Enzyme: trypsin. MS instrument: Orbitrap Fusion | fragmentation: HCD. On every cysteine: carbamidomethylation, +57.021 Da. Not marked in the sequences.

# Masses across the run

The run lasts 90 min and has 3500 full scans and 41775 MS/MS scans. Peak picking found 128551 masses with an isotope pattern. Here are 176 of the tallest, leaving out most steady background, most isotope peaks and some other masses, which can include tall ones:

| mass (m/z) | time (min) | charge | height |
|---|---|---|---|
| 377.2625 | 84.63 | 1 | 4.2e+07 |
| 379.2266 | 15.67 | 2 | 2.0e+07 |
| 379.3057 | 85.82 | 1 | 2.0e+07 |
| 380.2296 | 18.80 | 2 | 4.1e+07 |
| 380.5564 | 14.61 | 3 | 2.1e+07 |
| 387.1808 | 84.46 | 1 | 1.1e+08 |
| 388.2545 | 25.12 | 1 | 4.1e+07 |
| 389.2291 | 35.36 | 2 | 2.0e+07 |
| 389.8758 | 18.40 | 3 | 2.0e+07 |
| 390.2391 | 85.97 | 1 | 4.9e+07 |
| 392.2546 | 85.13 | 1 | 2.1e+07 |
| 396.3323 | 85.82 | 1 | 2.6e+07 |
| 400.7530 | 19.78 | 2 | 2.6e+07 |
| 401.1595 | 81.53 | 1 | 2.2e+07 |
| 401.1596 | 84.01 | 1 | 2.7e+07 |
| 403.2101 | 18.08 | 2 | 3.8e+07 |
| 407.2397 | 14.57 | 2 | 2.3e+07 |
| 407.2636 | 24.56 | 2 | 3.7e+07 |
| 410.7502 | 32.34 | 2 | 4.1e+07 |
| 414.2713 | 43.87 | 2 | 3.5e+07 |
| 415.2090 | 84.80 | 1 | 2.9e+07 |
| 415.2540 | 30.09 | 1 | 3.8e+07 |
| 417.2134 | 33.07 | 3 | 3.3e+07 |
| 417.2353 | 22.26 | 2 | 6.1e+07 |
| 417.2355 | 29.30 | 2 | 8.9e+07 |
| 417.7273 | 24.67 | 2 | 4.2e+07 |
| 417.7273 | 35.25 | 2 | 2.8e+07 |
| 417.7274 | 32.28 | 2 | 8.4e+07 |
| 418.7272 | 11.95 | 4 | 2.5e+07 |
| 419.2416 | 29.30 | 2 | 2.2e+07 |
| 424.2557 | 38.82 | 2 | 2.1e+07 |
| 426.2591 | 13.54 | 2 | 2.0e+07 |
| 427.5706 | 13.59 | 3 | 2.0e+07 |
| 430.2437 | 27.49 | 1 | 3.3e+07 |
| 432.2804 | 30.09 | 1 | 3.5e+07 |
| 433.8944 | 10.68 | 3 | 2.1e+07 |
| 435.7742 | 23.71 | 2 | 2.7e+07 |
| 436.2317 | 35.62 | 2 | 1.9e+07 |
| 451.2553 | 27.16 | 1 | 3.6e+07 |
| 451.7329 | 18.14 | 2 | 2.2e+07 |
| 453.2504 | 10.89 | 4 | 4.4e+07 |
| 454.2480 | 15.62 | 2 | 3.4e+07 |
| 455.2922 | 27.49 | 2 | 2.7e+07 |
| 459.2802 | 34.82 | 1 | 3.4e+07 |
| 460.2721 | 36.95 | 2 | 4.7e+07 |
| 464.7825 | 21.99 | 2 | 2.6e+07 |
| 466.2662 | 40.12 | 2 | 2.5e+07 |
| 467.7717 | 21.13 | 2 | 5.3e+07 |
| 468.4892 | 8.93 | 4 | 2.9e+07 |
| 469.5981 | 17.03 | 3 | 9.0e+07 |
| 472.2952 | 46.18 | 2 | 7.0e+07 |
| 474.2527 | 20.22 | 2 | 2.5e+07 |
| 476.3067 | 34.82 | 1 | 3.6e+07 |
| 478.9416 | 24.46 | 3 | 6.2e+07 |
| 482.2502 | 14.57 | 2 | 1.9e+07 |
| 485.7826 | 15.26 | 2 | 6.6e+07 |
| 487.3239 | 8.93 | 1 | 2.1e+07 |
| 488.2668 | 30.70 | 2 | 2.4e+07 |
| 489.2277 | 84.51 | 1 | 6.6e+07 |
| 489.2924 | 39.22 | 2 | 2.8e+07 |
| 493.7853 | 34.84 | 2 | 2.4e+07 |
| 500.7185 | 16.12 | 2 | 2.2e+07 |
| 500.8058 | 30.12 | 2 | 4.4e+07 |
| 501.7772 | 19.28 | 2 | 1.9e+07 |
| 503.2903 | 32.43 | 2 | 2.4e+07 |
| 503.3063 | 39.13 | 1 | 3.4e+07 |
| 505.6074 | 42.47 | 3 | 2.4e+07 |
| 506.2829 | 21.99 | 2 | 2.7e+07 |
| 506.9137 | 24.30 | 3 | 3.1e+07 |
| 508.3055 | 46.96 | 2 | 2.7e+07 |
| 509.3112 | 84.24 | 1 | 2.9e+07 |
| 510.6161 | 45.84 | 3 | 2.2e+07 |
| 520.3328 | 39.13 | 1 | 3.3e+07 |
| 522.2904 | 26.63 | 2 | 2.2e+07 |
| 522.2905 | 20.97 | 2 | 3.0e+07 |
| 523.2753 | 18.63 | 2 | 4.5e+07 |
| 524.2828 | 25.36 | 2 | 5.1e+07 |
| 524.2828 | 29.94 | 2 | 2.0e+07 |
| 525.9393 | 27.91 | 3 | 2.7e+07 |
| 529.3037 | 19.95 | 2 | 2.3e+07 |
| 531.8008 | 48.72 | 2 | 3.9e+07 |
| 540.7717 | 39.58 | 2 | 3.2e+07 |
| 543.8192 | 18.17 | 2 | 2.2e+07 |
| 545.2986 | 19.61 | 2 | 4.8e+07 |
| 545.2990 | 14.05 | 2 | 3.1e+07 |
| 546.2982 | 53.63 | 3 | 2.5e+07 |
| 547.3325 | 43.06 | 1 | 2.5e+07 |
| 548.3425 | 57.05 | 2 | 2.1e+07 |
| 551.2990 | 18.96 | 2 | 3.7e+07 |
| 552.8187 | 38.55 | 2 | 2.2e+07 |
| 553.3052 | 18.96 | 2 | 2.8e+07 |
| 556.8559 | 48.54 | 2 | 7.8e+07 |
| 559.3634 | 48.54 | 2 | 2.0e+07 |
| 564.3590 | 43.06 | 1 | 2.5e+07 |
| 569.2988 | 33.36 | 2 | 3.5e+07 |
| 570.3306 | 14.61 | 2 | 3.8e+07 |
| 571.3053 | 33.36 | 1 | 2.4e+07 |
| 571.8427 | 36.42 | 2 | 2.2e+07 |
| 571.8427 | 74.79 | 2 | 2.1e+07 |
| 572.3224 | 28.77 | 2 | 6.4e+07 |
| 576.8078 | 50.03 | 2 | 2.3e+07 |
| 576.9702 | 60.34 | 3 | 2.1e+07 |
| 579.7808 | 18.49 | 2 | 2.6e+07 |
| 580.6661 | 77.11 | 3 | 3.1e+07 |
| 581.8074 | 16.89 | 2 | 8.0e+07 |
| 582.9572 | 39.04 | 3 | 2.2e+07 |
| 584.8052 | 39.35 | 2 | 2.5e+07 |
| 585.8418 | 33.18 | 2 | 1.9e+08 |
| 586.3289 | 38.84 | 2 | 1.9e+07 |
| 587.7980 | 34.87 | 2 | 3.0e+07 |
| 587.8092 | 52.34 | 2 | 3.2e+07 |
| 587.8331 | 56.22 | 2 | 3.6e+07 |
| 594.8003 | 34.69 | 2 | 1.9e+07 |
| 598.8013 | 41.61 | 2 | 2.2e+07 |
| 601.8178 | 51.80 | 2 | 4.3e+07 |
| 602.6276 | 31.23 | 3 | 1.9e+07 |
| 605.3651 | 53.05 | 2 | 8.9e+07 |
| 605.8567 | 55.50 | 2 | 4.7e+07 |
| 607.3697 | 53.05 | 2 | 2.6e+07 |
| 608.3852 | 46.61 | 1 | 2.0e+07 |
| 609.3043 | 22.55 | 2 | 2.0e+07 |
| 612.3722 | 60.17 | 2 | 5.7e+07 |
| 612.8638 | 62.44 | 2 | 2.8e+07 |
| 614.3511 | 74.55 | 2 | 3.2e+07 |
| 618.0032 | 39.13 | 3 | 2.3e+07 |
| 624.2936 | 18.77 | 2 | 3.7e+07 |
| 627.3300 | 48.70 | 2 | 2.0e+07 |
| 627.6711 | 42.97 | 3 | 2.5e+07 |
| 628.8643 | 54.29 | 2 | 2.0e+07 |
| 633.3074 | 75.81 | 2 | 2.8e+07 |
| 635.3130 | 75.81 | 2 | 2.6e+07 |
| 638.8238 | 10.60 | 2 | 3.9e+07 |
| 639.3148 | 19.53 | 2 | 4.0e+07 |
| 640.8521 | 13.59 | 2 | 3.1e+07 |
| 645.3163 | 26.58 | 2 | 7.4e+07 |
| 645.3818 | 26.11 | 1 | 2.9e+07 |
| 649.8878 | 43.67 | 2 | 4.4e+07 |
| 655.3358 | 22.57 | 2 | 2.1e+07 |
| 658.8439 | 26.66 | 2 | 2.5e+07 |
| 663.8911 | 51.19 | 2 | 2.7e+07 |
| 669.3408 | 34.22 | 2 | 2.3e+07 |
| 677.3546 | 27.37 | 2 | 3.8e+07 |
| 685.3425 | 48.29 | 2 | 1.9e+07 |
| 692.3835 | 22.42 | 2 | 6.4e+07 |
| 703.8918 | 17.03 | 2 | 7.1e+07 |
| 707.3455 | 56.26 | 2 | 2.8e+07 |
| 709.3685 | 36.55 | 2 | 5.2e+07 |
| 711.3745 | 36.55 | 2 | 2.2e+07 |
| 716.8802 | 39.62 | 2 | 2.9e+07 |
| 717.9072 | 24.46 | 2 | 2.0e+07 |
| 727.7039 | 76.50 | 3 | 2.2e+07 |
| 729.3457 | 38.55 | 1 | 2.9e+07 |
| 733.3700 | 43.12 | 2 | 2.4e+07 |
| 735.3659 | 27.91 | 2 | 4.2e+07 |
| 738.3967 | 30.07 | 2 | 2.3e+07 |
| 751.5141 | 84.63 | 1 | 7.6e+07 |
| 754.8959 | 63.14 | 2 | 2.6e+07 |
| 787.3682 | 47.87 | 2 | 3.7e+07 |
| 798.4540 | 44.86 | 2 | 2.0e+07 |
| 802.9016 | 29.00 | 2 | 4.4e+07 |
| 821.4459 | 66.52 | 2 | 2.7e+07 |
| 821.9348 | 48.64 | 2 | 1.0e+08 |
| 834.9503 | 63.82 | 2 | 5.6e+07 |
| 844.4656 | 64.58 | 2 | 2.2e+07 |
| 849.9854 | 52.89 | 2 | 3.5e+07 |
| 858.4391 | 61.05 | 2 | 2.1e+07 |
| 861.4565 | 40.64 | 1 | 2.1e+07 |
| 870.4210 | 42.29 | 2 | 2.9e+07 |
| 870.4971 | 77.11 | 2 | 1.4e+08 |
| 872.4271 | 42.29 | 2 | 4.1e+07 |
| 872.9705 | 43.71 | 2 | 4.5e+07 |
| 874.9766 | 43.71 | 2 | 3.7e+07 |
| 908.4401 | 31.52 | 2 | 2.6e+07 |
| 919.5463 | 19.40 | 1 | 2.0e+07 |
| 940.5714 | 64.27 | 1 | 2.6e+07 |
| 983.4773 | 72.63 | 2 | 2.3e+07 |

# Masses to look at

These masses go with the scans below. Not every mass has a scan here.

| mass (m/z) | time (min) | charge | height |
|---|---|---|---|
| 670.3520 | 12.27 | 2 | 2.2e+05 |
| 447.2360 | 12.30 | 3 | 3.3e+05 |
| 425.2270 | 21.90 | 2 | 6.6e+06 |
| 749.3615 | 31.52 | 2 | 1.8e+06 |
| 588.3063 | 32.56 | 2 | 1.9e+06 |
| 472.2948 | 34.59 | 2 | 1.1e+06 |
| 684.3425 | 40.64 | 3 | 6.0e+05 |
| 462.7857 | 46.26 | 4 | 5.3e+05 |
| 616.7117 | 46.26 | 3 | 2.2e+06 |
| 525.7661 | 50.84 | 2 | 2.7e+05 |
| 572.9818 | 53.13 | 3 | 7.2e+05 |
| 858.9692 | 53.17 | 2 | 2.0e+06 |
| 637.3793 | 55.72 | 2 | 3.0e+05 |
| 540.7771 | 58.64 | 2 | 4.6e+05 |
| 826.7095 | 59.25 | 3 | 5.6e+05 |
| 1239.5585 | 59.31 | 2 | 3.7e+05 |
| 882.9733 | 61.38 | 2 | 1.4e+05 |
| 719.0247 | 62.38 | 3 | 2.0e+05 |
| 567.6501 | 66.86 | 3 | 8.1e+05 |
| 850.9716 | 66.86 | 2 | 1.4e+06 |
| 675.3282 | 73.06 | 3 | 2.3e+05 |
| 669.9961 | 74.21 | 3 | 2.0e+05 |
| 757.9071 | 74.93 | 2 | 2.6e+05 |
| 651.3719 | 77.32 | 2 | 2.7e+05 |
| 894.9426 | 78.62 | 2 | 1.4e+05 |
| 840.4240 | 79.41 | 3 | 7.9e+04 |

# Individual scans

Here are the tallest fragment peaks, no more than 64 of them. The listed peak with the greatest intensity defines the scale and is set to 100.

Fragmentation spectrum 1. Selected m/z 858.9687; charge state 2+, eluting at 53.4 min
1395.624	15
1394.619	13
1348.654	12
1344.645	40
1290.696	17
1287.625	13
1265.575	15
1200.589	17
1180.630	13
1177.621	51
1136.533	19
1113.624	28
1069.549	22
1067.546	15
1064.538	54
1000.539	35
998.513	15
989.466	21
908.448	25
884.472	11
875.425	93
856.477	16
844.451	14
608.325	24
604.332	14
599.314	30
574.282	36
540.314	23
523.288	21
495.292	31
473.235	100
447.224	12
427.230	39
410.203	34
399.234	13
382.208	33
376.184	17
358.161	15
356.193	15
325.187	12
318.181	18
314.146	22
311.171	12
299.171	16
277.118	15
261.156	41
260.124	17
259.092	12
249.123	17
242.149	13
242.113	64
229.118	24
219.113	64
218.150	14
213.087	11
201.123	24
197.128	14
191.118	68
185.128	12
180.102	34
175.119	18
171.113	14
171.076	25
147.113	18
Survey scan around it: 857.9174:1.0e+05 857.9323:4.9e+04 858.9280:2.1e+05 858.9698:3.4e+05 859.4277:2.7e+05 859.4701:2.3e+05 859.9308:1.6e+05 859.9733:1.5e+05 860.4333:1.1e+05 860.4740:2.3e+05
Matched peaks:
mz,ion
147.113,y1+
218.150,y2+
908.448,y10+
1064.538,y12+
1177.621,y13+
1290.696,y14+
171.113,b2+
242.149,b3+
356.193,b4+
427.230,b5+
540.314,b6+
201.123,y2-NH3+
844.451,y10-CH4SO+
1000.539,y12-CH4SO+
1113.624,y13-CH4SO+
410.203,b5-NH3+
523.288,b6-NH3+
399.234,a5+
299.171,int. NAI
314.146,int. GANA
Top hit: LGANAILGVSM[+15.9949]ATAAAAAK, probability 0.99

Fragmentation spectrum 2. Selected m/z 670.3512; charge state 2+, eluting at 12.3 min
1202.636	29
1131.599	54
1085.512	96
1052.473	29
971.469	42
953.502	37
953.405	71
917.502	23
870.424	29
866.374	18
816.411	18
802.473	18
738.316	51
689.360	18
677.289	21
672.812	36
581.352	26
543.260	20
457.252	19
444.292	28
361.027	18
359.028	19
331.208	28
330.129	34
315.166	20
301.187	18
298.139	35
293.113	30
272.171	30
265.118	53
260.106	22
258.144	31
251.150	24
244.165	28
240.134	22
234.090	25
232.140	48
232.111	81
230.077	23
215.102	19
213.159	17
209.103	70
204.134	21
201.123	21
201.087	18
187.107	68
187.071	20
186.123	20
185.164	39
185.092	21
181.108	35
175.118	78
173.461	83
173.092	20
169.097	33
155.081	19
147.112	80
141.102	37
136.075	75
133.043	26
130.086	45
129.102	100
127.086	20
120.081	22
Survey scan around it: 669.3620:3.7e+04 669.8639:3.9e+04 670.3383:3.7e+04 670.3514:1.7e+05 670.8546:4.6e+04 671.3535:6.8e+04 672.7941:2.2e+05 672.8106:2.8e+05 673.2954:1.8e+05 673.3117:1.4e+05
Matched peaks:
mz,ion
175.118,y1+
802.473,y7+
917.502,y8+
1131.599,y10+
1202.636,y11+
209.103,b2+
181.108,a2+
Top hit: HADVDKVVEATR, probability 0.90

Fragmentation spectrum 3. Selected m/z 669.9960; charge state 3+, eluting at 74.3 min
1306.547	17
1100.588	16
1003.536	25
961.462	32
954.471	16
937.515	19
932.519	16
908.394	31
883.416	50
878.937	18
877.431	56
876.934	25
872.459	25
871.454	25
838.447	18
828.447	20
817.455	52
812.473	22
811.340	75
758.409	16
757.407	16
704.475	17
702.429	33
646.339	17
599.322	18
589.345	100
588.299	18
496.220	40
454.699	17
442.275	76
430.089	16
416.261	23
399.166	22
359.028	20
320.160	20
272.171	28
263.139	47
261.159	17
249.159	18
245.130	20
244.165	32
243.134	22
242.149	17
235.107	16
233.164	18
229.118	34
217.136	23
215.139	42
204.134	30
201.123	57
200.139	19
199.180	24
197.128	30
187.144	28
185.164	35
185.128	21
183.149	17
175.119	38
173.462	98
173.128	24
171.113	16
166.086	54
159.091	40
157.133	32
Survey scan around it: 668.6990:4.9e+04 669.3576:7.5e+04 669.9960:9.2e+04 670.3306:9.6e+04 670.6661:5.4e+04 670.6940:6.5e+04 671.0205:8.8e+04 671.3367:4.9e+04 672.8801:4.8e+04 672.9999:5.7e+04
Matched peaks:
mz,ion
175.119,y1+
272.171,y2+
442.275,y4+
589.345,y5+
702.429,y6+
817.455,y7+
1003.536,y8+
1100.588,y9+
599.322,y10++
811.340,b7+
908.394,b8+
454.699,b8++
1306.547,b11+
399.166,int. PWD
496.220,int. DPPW
159.091,Imm-W
Top hit: MAIHQDDPPWDIFGIPR, probability 0.99

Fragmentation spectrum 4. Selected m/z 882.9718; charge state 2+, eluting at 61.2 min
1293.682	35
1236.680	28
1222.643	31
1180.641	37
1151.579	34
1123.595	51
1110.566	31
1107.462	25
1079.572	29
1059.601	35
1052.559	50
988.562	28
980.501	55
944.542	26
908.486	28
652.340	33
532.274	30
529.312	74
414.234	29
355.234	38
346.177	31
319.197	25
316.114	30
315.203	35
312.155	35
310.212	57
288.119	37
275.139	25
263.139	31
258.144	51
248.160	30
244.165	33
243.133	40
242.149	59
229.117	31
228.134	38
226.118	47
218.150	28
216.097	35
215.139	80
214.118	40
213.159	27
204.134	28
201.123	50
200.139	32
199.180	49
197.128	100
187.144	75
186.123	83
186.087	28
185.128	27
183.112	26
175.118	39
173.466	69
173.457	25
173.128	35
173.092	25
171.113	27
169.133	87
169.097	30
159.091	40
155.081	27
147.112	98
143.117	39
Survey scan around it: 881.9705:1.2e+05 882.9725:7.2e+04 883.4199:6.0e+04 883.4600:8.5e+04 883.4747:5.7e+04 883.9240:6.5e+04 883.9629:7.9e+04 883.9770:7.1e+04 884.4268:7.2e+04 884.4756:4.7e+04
Matched peaks:
mz,ion
147.112,y1+
248.160,y2+
319.197,y3+
1052.559,y10+
1123.595,y11+
1236.680,y12+
988.562,y10-CH4SO+
1059.601,y11-CH4SO+
Top hit: VDDPVLATTM[+15.9949]GLTLATK picked at isotope +3, probability 0.75

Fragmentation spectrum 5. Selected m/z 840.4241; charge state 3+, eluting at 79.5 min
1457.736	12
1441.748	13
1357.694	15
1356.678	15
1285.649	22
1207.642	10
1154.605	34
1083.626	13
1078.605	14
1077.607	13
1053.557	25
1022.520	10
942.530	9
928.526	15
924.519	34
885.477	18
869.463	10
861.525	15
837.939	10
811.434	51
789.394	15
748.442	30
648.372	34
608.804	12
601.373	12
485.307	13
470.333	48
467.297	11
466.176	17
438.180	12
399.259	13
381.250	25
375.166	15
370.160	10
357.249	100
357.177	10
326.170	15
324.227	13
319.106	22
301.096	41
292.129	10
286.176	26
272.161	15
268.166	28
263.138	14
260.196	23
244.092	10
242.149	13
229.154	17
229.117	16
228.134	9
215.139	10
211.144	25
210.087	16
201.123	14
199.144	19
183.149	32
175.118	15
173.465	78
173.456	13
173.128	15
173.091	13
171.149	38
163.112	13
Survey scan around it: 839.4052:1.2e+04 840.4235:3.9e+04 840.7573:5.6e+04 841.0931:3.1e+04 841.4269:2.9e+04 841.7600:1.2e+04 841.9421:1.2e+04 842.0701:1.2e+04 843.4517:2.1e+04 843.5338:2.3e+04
Matched peaks:
mz,ion
260.196,y2+
357.249,y3+
485.307,y4+
648.372,y5+
811.434,y6+
924.519,y7+
1053.557,y8+
1154.605,y9+
1285.649,y10+
1356.678,y11+
1457.736,y12+
319.106,b3+
466.176,b4+
789.394,b7+
467.297,y4-H2O+
301.096,b3-H2O+
438.180,a4+
268.166,int. LTA-H2O
286.176,int. LTA
324.227,int. PIL
399.259,int. ILTA
Top hit: ASCFPILTATTAMTELYYQPLK, probability 0.99

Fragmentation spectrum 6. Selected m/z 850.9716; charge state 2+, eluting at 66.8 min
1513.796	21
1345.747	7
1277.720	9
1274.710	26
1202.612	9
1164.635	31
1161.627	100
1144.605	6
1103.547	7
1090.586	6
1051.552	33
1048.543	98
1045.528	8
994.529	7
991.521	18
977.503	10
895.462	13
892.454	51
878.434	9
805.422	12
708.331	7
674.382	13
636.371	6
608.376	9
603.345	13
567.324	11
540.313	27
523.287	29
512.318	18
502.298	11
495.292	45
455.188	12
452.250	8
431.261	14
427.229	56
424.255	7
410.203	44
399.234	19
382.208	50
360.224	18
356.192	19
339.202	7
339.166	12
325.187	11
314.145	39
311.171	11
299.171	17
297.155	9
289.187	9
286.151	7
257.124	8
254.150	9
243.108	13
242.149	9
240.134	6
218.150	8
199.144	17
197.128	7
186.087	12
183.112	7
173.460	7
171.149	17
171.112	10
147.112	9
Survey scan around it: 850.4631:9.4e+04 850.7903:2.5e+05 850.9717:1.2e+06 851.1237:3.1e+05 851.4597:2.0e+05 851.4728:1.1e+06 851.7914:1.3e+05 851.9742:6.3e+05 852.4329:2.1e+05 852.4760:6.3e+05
Compared with scan 1, the neutral mass is about 15.99 Da lighter. Recurring here: scan 1's b2+, b3+, b4+, b5+, b6+, y1+ and y2+. Moved by the same mass: that scan's y10+ to 892.454, y12+ to 1048.543, y13+ to 1161.627, y14+ to 1274.710.
Matched peaks:
mz,ion
147.112,y1+
218.150,y2+
289.187,y3+
360.224,y4+
431.261,y5+
502.298,y6+
603.345,y7+
674.382,y8+
805.422,y9+
892.454,y10+
991.521,y11+
1048.543,y12+
1161.627,y13+
1274.710,y14+
1345.747,y15+
171.112,b2+
242.149,b3+
356.192,b4+
427.229,b5+
540.313,b6+
1144.605,y13-NH3+
1513.796,y17-NH3+
339.166,b4-NH3+
410.203,b5-NH3+
523.287,b6-NH3+
636.371,b7-NH3+
399.234,a5+
512.318,a6+
186.087,int. AN
243.108,int. GAN
257.124,int. ANA
299.171,int. NAI
314.145,int. GANA
Top hit: LGANAILGVSMATAAAAAK, probability 0.99

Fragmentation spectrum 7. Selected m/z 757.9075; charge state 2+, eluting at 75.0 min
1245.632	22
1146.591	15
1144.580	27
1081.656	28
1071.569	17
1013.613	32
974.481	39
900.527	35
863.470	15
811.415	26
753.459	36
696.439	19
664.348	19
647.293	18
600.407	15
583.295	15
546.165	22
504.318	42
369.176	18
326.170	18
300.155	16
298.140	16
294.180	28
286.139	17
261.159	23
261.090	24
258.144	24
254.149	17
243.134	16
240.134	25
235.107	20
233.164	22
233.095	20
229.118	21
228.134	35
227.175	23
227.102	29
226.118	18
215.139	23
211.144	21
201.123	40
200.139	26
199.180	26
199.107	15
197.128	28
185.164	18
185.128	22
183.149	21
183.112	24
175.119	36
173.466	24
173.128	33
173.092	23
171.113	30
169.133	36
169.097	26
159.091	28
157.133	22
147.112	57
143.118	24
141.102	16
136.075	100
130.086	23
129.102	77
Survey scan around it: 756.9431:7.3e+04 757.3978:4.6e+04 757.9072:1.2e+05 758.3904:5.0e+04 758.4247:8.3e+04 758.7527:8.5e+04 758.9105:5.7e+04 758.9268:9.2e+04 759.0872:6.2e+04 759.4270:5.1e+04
Matched peaks:
mz,ion
147.112,y1+
294.180,y2+
504.318,y4+
664.348,y5+
811.415,y6+
974.481,y7+
1144.580,y9+
1245.632,y10+
171.113,b2+
129.102,y1-H2O+
130.086,y1-NH3+
143.118,a2+
240.134,int. GVT-H2O
258.144,int. GVT
136.075,Imm-Y
Top hit: LGVTGLYFCPIFK, probability 0.99

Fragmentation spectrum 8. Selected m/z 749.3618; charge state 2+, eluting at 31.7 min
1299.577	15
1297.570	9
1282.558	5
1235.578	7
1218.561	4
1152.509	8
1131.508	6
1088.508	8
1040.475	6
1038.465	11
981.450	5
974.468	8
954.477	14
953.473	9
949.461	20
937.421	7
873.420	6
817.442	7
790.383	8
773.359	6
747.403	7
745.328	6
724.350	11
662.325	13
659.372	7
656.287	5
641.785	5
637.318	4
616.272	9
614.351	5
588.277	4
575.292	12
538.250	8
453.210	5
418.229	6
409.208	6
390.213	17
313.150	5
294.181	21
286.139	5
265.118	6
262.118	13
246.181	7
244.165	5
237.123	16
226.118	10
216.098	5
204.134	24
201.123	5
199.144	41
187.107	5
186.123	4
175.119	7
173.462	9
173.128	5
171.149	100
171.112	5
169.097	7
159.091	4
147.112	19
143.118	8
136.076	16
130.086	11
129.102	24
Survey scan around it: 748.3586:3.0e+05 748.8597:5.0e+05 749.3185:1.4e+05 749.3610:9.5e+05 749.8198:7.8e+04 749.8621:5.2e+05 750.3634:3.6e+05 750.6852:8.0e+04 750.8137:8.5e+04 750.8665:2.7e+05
Matched peaks:
mz,ion
147.112,y1+
204.134,y2+
390.213,y3+
575.292,y5+
662.325,y6+
790.383,y7+
937.421,y8+
1038.465,y9+
1152.509,y10+
1299.577,y11+
199.144,b2+
129.102,y1-H2O+
130.086,y1-NH3+
186.123,y2-H2O+
187.107,y2-NH3+
773.359,y7-NH3+
873.420,y8-CH4SO+
974.468,y9-CH4SO+
1088.508,y10-CH4SO+
1235.578,y11-CH4SO+
1282.558,y11-NH3+
641.785,y11-NH3++
171.149,a2+
216.098,int. NT
262.118,int. FN
159.091,Imm-W
Top hit: VVFNTM[+15.9949]QSGQWGK, probability 0.99

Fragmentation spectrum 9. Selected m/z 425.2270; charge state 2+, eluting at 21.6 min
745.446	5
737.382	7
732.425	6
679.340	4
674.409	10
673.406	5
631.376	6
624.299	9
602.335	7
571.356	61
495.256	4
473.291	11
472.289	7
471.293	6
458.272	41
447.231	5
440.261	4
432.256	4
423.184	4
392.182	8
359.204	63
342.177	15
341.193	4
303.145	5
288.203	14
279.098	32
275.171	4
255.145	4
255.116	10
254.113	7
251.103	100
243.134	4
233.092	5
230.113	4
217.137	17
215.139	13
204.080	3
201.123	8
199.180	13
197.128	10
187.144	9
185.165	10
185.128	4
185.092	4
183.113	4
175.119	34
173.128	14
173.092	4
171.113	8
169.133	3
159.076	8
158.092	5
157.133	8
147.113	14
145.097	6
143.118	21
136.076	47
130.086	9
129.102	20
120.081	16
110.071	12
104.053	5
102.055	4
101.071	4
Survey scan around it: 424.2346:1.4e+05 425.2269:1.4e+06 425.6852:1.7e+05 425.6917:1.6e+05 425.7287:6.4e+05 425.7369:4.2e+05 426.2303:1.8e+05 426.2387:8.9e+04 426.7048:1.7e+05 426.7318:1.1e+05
Matched peaks:
mz,ion
175.119,y1+
359.204,y3+
458.272,y4+
571.356,y5+
279.098,b2+
392.182,b3+
158.092,y1-NH3+
341.193,y3-H2O+
342.177,y3-NH3+
440.261,y4-H2O+
251.103,a2+
169.133,int. VP-CO
185.092,int. PS
197.128,int. VP
136.076,Imm-Y
Top hit: DYLVPSR, probability 0.40

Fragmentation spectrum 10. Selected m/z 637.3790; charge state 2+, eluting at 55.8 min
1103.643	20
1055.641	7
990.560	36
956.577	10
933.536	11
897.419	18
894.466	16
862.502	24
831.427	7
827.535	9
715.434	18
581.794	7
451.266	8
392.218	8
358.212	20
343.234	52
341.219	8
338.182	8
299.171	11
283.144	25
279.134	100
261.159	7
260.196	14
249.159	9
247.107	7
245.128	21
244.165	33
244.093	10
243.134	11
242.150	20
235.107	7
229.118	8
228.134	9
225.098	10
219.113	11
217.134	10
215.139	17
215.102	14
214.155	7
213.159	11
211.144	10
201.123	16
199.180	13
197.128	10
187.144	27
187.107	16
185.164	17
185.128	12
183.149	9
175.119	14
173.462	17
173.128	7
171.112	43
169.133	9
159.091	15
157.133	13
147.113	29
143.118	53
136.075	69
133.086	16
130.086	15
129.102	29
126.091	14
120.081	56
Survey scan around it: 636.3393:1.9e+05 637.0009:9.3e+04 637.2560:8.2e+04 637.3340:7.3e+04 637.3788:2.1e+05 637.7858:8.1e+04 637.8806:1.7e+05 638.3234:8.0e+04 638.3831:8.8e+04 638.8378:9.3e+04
Matched peaks:
mz,ion
147.113,y1+
343.234,y3+
715.434,y7+
862.502,y8+
933.536,y9+
990.560,y10+
1103.643,y11+
171.112,b2+
341.219,b4+
129.102,y1-H2O+
130.086,y1-NH3+
143.118,a2+
242.150,int. LGA
120.081,Imm-F
Top hit: AVLGAFSATIPVK, probability 0.99

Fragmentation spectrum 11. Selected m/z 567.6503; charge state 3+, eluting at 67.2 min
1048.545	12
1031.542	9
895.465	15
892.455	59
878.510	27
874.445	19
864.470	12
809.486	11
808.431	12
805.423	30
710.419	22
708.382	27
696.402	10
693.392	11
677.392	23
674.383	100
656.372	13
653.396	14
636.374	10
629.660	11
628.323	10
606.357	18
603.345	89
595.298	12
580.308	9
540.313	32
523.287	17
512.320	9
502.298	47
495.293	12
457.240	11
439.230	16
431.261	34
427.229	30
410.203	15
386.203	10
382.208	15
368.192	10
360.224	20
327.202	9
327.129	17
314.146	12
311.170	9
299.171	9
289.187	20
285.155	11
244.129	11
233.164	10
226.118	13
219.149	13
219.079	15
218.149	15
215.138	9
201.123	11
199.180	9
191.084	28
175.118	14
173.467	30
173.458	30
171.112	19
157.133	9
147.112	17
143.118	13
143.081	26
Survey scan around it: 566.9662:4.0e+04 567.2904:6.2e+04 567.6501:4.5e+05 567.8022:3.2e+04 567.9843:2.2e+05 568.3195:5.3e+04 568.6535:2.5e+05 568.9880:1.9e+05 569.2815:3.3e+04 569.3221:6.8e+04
The same neutral mass as scan 6, at another charge and at about the same time. Shared peaks include scan 6's y4+, y5+, y6+, y7+, y8+, y9+, y10+ and y12+.
Matched peaks:
mz,ion
147.112,y1+
218.149,y2+
289.187,y3+
360.224,y4+
431.261,y5+
502.298,y6+
603.345,y7+
674.383,y8+
805.423,y9+
892.455,y10+
1048.545,y12+
171.112,b2+
427.229,b5+
540.313,b6+
653.396,b7+
710.419,b8+
809.486,b9+
201.123,y2-NH3+
656.372,y8-H2O+
874.445,y10-H2O+
410.203,b5-NH3+
523.287,b6-NH3+
636.374,b7-NH3+
693.392,b8-NH3+
878.510,b10-H2O+
143.118,a2+
512.320,a6+
143.081,int. AA
191.084,int. SM-CO
219.079,int. SM
226.118,int. GVS-H2O
244.129,int. GVS
285.155,int. AAAA
299.171,int. NAI
314.146,int. GANA
Top hit: LGANAILGVSMATAAAAAK, probability 0.99

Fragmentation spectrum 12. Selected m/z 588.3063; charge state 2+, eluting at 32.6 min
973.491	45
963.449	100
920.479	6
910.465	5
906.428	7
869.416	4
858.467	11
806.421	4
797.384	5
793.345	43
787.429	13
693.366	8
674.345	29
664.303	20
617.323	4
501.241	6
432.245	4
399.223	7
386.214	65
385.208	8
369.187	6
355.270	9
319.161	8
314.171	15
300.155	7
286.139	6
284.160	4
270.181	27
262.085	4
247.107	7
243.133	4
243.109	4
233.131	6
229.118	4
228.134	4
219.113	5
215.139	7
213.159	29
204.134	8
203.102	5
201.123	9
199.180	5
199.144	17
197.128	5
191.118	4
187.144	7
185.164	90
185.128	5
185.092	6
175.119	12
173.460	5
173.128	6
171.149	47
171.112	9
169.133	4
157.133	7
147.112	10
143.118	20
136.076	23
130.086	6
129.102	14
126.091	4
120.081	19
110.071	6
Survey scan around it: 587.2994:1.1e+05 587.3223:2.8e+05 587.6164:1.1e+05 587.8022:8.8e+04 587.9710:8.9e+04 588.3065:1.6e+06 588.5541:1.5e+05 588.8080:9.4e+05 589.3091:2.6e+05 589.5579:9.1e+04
Matched peaks:
mz,ion
175.119,y1+
386.214,y3+
501.241,y4+
664.303,y5+
793.345,y6+
906.428,y7+
963.449,y8+
213.159,b2+
270.181,b3+
369.187,y3-NH3+
185.164,a2+
143.118,int. IG-CO
171.112,int. IG
215.139,int. IE-CO
243.133,int. IE
300.155,int. GIE
136.076,Imm-Y
Top hit: VIGIEYDPNR, probability 0.99

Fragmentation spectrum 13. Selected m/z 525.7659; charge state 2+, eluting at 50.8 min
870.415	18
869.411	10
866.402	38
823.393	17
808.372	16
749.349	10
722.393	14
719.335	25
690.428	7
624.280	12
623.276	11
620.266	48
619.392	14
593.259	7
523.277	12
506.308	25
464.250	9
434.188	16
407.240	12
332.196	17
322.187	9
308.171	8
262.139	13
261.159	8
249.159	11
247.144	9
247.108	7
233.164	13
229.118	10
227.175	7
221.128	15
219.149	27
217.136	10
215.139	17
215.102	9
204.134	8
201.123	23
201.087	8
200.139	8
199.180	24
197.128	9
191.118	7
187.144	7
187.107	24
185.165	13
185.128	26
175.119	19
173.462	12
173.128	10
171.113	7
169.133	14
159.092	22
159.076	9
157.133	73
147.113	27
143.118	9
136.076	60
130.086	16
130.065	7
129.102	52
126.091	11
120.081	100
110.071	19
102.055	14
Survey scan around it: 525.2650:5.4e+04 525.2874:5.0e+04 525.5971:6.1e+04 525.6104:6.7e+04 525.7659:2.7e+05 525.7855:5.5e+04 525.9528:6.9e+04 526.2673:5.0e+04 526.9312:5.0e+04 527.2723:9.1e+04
Matched peaks:
mz,ion
147.113,y1+
262.139,y2+
434.188,y4+
620.266,y5+
719.335,y6+
866.402,y7+
185.128,b2+
332.196,b3+
129.102,y1-H2O+
130.086,y1-NH3+
157.133,a2+
120.081,Imm-F
159.092,Imm-W
Top hit: ALFVWGDDK, probability 0.95

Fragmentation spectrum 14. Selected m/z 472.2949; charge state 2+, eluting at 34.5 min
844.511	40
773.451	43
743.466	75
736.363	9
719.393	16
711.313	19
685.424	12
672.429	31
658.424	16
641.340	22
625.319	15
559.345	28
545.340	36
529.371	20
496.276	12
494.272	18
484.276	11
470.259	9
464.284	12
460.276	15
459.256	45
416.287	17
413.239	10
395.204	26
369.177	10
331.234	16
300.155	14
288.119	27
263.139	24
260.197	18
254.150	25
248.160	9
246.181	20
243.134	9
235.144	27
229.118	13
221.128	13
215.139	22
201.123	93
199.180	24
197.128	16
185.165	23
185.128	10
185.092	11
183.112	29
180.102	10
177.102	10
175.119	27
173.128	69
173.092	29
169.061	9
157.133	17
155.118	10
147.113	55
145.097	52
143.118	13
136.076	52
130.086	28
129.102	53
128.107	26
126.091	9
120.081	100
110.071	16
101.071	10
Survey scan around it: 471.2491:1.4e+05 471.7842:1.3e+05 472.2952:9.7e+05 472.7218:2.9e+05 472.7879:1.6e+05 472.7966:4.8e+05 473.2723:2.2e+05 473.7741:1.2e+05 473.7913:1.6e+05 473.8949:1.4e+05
Matched peaks: -
Top hit: no confident match

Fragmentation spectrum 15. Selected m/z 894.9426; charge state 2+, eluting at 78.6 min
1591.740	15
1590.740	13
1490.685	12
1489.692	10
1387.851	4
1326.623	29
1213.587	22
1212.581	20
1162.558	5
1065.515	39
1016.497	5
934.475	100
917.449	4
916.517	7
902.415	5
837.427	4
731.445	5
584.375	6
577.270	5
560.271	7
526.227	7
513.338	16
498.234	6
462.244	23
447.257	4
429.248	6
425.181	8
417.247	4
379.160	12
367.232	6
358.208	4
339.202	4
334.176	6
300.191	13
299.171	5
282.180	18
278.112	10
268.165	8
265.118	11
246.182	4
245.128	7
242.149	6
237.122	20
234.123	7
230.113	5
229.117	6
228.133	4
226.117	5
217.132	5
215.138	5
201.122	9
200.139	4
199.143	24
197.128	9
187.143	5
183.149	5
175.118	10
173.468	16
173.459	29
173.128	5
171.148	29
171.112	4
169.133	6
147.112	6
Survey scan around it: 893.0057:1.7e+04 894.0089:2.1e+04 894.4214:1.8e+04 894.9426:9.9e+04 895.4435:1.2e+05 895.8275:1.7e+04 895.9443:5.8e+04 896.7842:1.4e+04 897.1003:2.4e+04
Matched peaks:
mz,ion
175.118,y1+
462.244,y3+
577.270,y4+
837.427,y6+
934.475,y7+
1065.515,y8+
1212.581,y9+
1326.623,y10+
1489.692,y11+
1590.740,y12+
199.143,b2+
300.191,b3+
917.449,y7-NH3+
282.180,b3-H2O+
560.271,b5-NH3+
171.148,a2+
173.128,int. VT-CO
201.122,int. VT
237.122,int. TY-CO
265.118,int. TY
278.112,int. YN
358.208,int. PIF
379.160,int. TYN
425.181,int. YNF
526.227,int. TYNF
1213.587,y9+ isotope
1490.685,y11+ isotope
1591.740,y12+ isotope
Top hit: VVTYNFMPIFDWTR, probability 0.99

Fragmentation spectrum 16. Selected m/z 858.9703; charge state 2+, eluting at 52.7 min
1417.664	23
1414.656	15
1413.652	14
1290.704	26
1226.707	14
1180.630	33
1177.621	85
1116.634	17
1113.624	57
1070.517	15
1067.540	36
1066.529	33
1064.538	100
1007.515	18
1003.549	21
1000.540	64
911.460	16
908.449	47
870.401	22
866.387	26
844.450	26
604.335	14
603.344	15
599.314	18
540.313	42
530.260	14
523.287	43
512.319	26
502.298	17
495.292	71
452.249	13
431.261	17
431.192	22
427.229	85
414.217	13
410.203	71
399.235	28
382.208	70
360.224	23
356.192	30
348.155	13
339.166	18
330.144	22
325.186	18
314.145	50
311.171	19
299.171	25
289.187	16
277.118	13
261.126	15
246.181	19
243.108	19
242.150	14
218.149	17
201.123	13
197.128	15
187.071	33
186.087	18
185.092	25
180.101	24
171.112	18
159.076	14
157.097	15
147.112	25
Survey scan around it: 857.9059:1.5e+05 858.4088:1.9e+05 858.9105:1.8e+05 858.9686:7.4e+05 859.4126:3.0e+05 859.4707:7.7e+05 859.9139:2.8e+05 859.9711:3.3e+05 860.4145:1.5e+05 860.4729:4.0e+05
Same precursor as scan 1. Shared peaks include scan 1's b5+, b6+, y1+, y2+, y10+, y12+, y13+ and y14+.
Matched peaks:
mz,ion
147.112,y1+
218.149,y2+
289.187,y3+
360.224,y4+
431.261,y5+
502.298,y6+
603.344,y7+
908.449,y10+
1007.515,y11+
1064.538,y12+
1177.621,y13+
1290.704,y14+
171.112,b2+
242.150,b3+
356.192,b4+
427.229,b5+
540.313,b6+
201.123,y2-NH3+
844.450,y10-CH4SO+
1000.540,y12-CH4SO+
1113.624,y13-CH4SO+
1226.707,y14-CH4SO+
339.166,b4-NH3+
410.203,b5-NH3+
523.287,b6-NH3+
399.235,a5+
512.319,a6+
157.097,int. GV
186.087,int. AN
243.108,int. GAN
299.171,int. NAI
314.145,int. GANA
Top hit: LGANAILGVSM[+15.9949]ATAAAAAK, probability 0.99

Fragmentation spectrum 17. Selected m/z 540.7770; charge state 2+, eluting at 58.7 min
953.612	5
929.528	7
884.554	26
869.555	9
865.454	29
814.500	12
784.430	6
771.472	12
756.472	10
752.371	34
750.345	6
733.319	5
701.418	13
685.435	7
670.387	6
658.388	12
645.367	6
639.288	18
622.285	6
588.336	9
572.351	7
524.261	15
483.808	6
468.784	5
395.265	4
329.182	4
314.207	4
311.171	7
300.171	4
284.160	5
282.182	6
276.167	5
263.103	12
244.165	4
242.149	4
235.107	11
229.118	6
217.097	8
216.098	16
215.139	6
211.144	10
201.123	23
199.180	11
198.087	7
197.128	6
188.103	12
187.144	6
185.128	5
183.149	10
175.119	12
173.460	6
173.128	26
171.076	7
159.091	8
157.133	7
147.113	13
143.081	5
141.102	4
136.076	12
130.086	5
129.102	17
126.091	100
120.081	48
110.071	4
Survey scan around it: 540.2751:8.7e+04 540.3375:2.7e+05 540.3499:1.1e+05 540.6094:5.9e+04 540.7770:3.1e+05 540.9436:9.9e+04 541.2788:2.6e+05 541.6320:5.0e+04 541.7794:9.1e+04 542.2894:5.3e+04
Matched peaks:
mz,ion
175.119,y1+
524.261,y3+
639.288,y4+
752.371,y5+
865.454,y6+
216.098,b2+
329.182,b3+
198.087,b2-H2O+
311.171,b3-H2O+
188.103,a2+
136.076,Imm-Y
159.091,Imm-W
Top hit: NTLLDYWR, probability 0.98

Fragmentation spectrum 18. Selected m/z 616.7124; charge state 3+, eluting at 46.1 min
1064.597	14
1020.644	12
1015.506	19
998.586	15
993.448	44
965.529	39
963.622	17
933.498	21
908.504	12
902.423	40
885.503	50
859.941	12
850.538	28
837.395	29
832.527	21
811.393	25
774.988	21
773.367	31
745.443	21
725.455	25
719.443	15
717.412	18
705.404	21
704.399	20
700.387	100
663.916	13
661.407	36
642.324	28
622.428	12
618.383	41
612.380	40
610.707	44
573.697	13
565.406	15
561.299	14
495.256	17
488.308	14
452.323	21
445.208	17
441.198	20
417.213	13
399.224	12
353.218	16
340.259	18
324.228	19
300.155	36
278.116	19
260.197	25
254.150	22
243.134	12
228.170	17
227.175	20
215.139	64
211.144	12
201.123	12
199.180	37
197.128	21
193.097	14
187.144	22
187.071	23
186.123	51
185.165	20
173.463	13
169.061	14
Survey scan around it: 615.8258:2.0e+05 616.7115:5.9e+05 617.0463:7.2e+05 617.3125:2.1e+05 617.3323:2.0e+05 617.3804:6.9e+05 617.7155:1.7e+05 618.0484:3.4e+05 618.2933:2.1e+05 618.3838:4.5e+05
Matched peaks:
mz,ion
260.197,y2+
488.308,y4+
700.387,y6+
885.503,y8+
998.586,y9+
661.407,y12++
725.455,y13++
774.988,y14++
573.697,y16+++
187.071,b2+
300.155,b3+
399.224,b4+
850.538,b8+
963.622,b9+
1020.644,b10+
169.061,b2-H2O+
719.443,b7-H2O+
832.527,b8-H2O+
610.707,precursor-H2O+++
324.228,int. PLL
340.259,int. LLL
441.198,int. PDEV
452.323,int. KPLL
622.428,int. PLLLGK
Top hit: EGIVKPLLLGKPDEVIK, probability 0.99

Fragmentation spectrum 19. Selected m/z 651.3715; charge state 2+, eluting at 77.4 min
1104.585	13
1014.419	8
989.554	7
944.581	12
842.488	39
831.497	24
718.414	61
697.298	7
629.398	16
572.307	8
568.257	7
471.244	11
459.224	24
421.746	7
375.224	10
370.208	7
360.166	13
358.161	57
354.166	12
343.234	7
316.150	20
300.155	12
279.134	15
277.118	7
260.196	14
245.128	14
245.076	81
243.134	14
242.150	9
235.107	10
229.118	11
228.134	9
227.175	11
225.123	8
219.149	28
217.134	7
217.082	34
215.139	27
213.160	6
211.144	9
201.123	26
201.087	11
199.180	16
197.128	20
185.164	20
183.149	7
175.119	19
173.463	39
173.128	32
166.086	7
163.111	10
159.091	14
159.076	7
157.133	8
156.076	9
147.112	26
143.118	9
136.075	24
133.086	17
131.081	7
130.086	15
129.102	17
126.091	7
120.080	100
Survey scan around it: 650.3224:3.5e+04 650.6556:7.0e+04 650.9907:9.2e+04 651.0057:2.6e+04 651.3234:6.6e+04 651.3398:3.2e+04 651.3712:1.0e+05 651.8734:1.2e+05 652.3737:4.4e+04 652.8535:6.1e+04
Matched peaks:
mz,ion
147.112,y1+
260.196,y2+
375.224,y3+
718.414,y6+
831.497,y7+
944.581,y8+
245.076,b2+
358.161,b3+
471.244,b4+
129.102,y1-H2O+
130.086,y1-NH3+
217.082,a2+
459.224,int. PFVD
572.307,int. PFVDL
120.080,Imm-F
Top hit: DELILPFVDLK, probability 0.50; else DELLLPFVDLK, probability 0.50
I/L variants: identical fragment masses.

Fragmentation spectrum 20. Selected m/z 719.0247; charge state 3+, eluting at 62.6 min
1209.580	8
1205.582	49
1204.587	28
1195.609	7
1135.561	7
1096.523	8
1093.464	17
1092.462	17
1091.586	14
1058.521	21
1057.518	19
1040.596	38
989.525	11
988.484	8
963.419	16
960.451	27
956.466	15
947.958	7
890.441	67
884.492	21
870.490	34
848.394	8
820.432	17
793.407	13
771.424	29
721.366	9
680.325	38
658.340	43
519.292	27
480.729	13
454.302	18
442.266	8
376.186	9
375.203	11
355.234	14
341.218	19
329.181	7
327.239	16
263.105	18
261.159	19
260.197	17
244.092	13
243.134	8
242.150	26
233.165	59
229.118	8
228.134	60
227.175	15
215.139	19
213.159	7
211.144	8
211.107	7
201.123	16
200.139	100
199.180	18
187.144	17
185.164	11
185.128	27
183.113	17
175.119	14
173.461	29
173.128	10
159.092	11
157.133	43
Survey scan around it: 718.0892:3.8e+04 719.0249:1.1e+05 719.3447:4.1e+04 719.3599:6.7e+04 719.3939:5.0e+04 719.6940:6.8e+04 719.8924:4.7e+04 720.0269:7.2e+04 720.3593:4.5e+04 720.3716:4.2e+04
Matched peaks:
mz,ion
260.197,y2+
960.451,y8+
480.729,y8++
890.441,y15++
947.958,y16++
261.159,b2+
376.186,b3+
820.432,b7+
1195.609,b10+
233.165,a2+
Top hit: FLDPPLHEFVPTEEEDIK, probability 0.90

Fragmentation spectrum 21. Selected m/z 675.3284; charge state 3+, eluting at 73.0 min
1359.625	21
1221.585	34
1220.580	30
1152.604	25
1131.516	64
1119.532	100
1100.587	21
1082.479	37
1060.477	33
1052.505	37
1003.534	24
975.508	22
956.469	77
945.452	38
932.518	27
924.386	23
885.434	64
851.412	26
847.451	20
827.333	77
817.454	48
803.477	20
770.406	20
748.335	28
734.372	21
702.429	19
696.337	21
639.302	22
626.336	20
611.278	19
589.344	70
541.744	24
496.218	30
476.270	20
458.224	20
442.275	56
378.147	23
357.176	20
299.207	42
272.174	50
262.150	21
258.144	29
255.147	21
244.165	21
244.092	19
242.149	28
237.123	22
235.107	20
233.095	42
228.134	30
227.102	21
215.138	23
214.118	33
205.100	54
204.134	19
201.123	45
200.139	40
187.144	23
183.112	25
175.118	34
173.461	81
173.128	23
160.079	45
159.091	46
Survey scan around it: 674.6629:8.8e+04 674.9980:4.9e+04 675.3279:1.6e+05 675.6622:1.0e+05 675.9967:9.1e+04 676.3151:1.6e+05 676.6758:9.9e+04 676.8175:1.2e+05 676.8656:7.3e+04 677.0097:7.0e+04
Relative to scan 3, the neutral mass is about 16.00 Da heavier. The peaks in common include scan 3's y1+, y2+, y4+, y5+, y6+, y7+, y8+ and y9+. Moved by the same mass: that scan's b7+ to 827.333, b8+ to 924.386.
Matched peaks:
mz,ion
175.118,y1+
272.174,y2+
442.275,y4+
589.344,y5+
702.429,y6+
817.454,y7+
1003.534,y8+
1100.587,y9+
827.333,b7+
924.386,b8+
255.147,y2-NH3+
496.218,int. DPPW
159.091,Imm-W
Top hit: M[+15.9949]AIHQDDPPWDIFGIPR, probability 0.99

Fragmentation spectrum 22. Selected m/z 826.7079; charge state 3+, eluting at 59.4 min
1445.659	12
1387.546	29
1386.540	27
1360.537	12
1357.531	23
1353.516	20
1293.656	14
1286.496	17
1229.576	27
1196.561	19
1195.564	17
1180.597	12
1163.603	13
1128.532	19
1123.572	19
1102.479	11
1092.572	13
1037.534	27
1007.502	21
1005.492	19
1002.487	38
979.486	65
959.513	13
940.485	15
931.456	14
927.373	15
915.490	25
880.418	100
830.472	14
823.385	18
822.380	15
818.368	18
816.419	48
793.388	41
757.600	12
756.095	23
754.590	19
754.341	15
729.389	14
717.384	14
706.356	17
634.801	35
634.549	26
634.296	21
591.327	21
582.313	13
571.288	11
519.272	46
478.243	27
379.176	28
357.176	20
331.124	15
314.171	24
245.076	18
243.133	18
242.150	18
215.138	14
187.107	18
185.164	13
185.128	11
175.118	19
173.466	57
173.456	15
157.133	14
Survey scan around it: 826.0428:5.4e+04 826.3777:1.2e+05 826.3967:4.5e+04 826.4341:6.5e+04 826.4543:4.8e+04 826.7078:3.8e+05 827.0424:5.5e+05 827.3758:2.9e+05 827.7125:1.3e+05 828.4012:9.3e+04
Matched peaks:
mz,ion
175.118,y1+
379.176,y3+
478.243,y4+
591.327,y5+
706.356,y6+
793.388,y7+
880.418,y8+
979.486,y9+
1092.572,y10+
1386.540,b13+
729.389,y7-CH4SO+
816.419,y8-CH4SO+
915.490,y9-CH4SO+
331.124,int. SNE
1387.546,b13+ isotope
Top hit: AASNESFGYNTDEIVSSDIVGM[+15.9949]R, probability 0.90

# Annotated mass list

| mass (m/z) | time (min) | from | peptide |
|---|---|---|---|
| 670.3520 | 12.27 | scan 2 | HADVDKVVEATR |
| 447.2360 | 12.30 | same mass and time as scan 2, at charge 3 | HADVDKVVEATR |
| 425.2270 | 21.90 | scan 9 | DYLVPSR (only a guess) |
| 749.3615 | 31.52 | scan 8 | VVFNTM[+15.9949]QSGQWGK |
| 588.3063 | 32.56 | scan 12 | VIGIEYDPNR |
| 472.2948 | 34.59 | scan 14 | not assigned |
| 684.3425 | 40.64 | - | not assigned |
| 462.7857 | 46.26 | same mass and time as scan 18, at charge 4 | EGIVKPLLLGKPDEVIK |
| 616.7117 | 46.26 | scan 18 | EGIVKPLLLGKPDEVIK |
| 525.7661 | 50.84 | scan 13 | ALFVWGDDK |
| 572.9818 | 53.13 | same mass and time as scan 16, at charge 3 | LGANAILGVSM[+15.9949]ATAAAAAK |
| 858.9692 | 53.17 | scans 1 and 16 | LGANAILGVSM[+15.9949]ATAAAAAK |
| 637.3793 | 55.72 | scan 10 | AVLGAFSATIPVK |
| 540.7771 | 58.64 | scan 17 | NTLLDYWR |
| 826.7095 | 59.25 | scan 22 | AASNESFGYNTDEIVSSDIVGM[+15.9949]R |
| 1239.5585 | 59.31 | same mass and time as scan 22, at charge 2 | AASNESFGYNTDEIVSSDIVGM[+15.9949]R |
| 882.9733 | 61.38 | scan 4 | VDDPVLATTM[+15.9949]GLTLATK picked at isotope +3 (uncertain) |
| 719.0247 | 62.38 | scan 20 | FLDPPLHEFVPTEEEDIK |
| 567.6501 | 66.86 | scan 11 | LGANAILGVSMATAAAAAK |
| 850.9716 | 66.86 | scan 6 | LGANAILGVSMATAAAAAK |
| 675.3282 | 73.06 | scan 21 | M[+15.9949]AIHQDDPPWDIFGIPR |
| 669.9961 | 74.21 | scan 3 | MAIHQDDPPWDIFGIPR |
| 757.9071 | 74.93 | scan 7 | LGVTGLYFCPIFK |
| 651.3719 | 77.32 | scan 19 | DELILPFVDLK (I or L uncertain) |
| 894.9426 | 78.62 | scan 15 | VVTYNFMPIFDWTR |
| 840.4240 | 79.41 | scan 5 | ASCFPILTATTAMTELYYQPLK |